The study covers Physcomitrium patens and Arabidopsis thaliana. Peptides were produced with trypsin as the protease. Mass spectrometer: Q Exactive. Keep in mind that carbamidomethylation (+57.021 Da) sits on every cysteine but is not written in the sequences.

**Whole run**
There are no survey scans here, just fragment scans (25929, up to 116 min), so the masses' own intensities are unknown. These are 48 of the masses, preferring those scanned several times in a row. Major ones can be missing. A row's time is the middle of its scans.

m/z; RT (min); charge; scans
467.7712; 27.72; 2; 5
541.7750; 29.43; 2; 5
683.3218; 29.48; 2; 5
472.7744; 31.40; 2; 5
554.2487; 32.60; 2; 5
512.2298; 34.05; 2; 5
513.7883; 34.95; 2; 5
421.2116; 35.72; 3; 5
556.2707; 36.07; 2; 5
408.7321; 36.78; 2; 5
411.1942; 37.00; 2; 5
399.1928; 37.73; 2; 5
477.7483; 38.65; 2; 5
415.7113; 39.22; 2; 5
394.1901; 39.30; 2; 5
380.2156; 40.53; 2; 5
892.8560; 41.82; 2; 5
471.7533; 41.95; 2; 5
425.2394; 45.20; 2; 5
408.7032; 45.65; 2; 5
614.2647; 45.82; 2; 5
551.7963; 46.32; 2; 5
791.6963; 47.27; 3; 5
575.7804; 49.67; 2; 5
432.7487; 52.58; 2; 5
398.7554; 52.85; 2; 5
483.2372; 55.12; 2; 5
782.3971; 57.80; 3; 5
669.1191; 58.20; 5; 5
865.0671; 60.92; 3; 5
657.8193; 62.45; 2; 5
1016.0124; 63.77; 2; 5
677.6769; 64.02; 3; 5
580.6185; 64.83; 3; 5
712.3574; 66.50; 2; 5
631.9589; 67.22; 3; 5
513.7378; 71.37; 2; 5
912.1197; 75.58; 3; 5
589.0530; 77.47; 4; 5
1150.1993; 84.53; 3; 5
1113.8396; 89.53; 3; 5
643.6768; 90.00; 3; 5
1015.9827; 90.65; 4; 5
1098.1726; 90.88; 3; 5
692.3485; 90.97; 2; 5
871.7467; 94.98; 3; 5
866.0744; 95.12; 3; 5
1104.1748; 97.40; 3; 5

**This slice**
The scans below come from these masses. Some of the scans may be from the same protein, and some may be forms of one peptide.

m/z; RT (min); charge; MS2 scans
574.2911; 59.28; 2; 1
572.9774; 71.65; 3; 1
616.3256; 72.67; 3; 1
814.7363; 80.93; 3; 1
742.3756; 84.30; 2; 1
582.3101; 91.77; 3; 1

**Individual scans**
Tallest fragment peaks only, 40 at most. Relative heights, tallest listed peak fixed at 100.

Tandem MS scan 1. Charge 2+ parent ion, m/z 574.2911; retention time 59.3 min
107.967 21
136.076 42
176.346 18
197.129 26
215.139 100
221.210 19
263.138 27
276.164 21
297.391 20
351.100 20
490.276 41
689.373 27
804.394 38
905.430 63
Sequence: ELTDAQARPF
Confidence: confident, 99%
Source protein: Pectinesterase (LOC112277451, A0A2K1IDC6)
Assignments:
263.138: y2
490.276: y4
689.373: y6
804.394: y7
905.430: y8
215.139: a2

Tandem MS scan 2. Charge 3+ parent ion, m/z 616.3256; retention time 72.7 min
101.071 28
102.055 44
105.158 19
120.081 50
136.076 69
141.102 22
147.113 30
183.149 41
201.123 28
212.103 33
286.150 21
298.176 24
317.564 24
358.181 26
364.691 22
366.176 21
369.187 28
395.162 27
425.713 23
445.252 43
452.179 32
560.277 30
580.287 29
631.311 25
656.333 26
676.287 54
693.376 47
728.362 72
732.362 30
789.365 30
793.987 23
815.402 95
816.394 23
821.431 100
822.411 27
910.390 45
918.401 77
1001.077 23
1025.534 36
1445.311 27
Sequence: ERFFIQPLSPADAAQR via the M+1 peak
Confidence: confident, 99%
Source protein: Uncharacterized protein (LOC112282949, A9S1E8)
Assignments:
445.252: y4
560.277: y5
631.311: y6
728.362: y7
364.691: y7++
815.402: y8
1025.534: y10
286.150: b2
580.287: b4
693.376: b5
821.431: b6
102.055: a1
201.123: int LS
298.176: int PLS
101.071: immonium Q
120.081: immonium F

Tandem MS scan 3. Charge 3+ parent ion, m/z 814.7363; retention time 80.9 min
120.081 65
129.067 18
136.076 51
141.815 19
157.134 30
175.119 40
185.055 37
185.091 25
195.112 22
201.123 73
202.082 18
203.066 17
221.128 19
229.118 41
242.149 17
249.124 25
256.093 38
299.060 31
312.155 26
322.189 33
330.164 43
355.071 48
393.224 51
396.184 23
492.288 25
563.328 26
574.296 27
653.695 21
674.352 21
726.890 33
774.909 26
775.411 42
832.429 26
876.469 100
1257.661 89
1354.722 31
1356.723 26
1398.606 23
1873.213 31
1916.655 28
Sequence: DLTFENSSPPPPGGAVGQQAVAFR
Confidence: fairly confident, 90%
Source protein: Pectinesterase (LOC112277451, A0A2K1IDC6)
Assignments:
175.119: y1
322.189: y2
393.224: y3
492.288: y4
563.328: y5
876.469: y8
1257.661: y13
1354.722: y14
774.909: y16++
229.118: b2
330.164: b3
674.352: y6-NH3
312.155: b3-H2O
201.123: a2
129.067: int GA
185.091: int SP
195.112: int PP
202.082: int NS
221.128: int TF-CO
242.149: int AVA
249.124: int TF
120.081: immonium F
775.411: y16++ isotope

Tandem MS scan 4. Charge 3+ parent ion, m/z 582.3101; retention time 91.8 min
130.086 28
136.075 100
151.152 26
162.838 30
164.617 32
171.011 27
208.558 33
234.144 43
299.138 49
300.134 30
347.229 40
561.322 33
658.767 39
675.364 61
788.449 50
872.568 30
Sequence: YYSQTVTLLNDVLSK via the M+1 peak
Confidence: fairly confident, 90%
Source protein: Uncharacterized protein (LOC112282949, A9S1E8)
Assignments:
234.144: y2
347.229: y3
561.322: y5
675.364: y6
788.449: y7
130.086: y1-NH3
299.138: a2
136.075: immonium Y

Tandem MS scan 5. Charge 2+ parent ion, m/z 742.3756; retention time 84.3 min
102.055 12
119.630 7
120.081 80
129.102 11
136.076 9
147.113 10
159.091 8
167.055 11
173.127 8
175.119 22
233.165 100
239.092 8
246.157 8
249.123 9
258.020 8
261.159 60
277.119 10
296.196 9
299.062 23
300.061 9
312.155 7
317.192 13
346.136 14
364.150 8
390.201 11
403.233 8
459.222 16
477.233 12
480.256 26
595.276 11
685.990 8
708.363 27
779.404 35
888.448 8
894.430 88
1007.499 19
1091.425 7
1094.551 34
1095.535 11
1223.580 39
Sequence: LFESLN(+0.98)ALDYAAR
Confidence: confident, 99%
Source protein: Uncharacterized protein (LOC112282949, A9S1E8)
Assignments:
175.119: y1
246.157: y2
317.192: y3
480.256: y4
595.276: y5
708.363: y6
779.404: y7
894.430: y8
1094.551: y10
1223.580: y11
261.159: b2
390.201: b3
477.233: b4
459.222: b4-H2O
233.165: a2
249.123: int FE-CO
277.119: int FE
346.136: int FES-H2O
364.150: int FES
102.055: immonium E
120.081: immonium F
136.076: immonium Y

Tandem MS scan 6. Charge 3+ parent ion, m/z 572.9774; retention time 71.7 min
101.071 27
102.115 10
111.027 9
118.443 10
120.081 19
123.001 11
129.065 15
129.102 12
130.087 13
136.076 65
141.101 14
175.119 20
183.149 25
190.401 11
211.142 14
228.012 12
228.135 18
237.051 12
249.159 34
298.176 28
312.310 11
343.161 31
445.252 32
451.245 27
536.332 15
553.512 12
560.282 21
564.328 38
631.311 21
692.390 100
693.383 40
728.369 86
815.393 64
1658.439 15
Sequence: RFFIQPLSPADAAQR
Confidence: confident, 99%
Source protein: Uncharacterized protein (LOC112282949, A9S1E8)
Assignments:
175.119: y1
445.252: y4
560.282: y5
631.311: y6
728.369: y7
815.393: y8
451.245: b3
564.328: b4
692.390: b5
536.332: a4
183.149: int PL-CO
211.142: int PL
298.176: int PLS
101.071: immonium Q
120.081: immonium F

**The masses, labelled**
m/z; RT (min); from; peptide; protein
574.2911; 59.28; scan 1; ELTDAQARPF; Pectinesterase (A0A2K1IDC6)
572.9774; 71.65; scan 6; RFFIQPLSPADAAQR; Uncharacterized protein (A9S1E8)
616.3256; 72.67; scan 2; ERFFIQPLSPADAAQR via the M+1 peak; Uncharacterized protein (A9S1E8)
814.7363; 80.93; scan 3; DLTFENSSPPPPGGAVGQQAVAFR; Pectinesterase (A0A2K1IDC6)
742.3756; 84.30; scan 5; LFESLN(+0.98)ALDYAAR; Uncharacterized protein (A9S1E8)
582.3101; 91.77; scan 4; YYSQTVTLLNDVLSK via the M+1 peak; Uncharacterized protein (A9S1E8)

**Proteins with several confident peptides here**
- Scans 1 and 3: 2 peptides of Pectinesterase (LOC112277451, A0A2K1IDC6). These scans cover residues 173-196 and 351-360 of its 375 residues.
- Scans 2, 4, 5 and 6: 4 peptides of Uncharacterized protein (LOC112282949, A9S1E8). These scans cover residues 119-134, 194-206 and 216-230 of its 232 residues.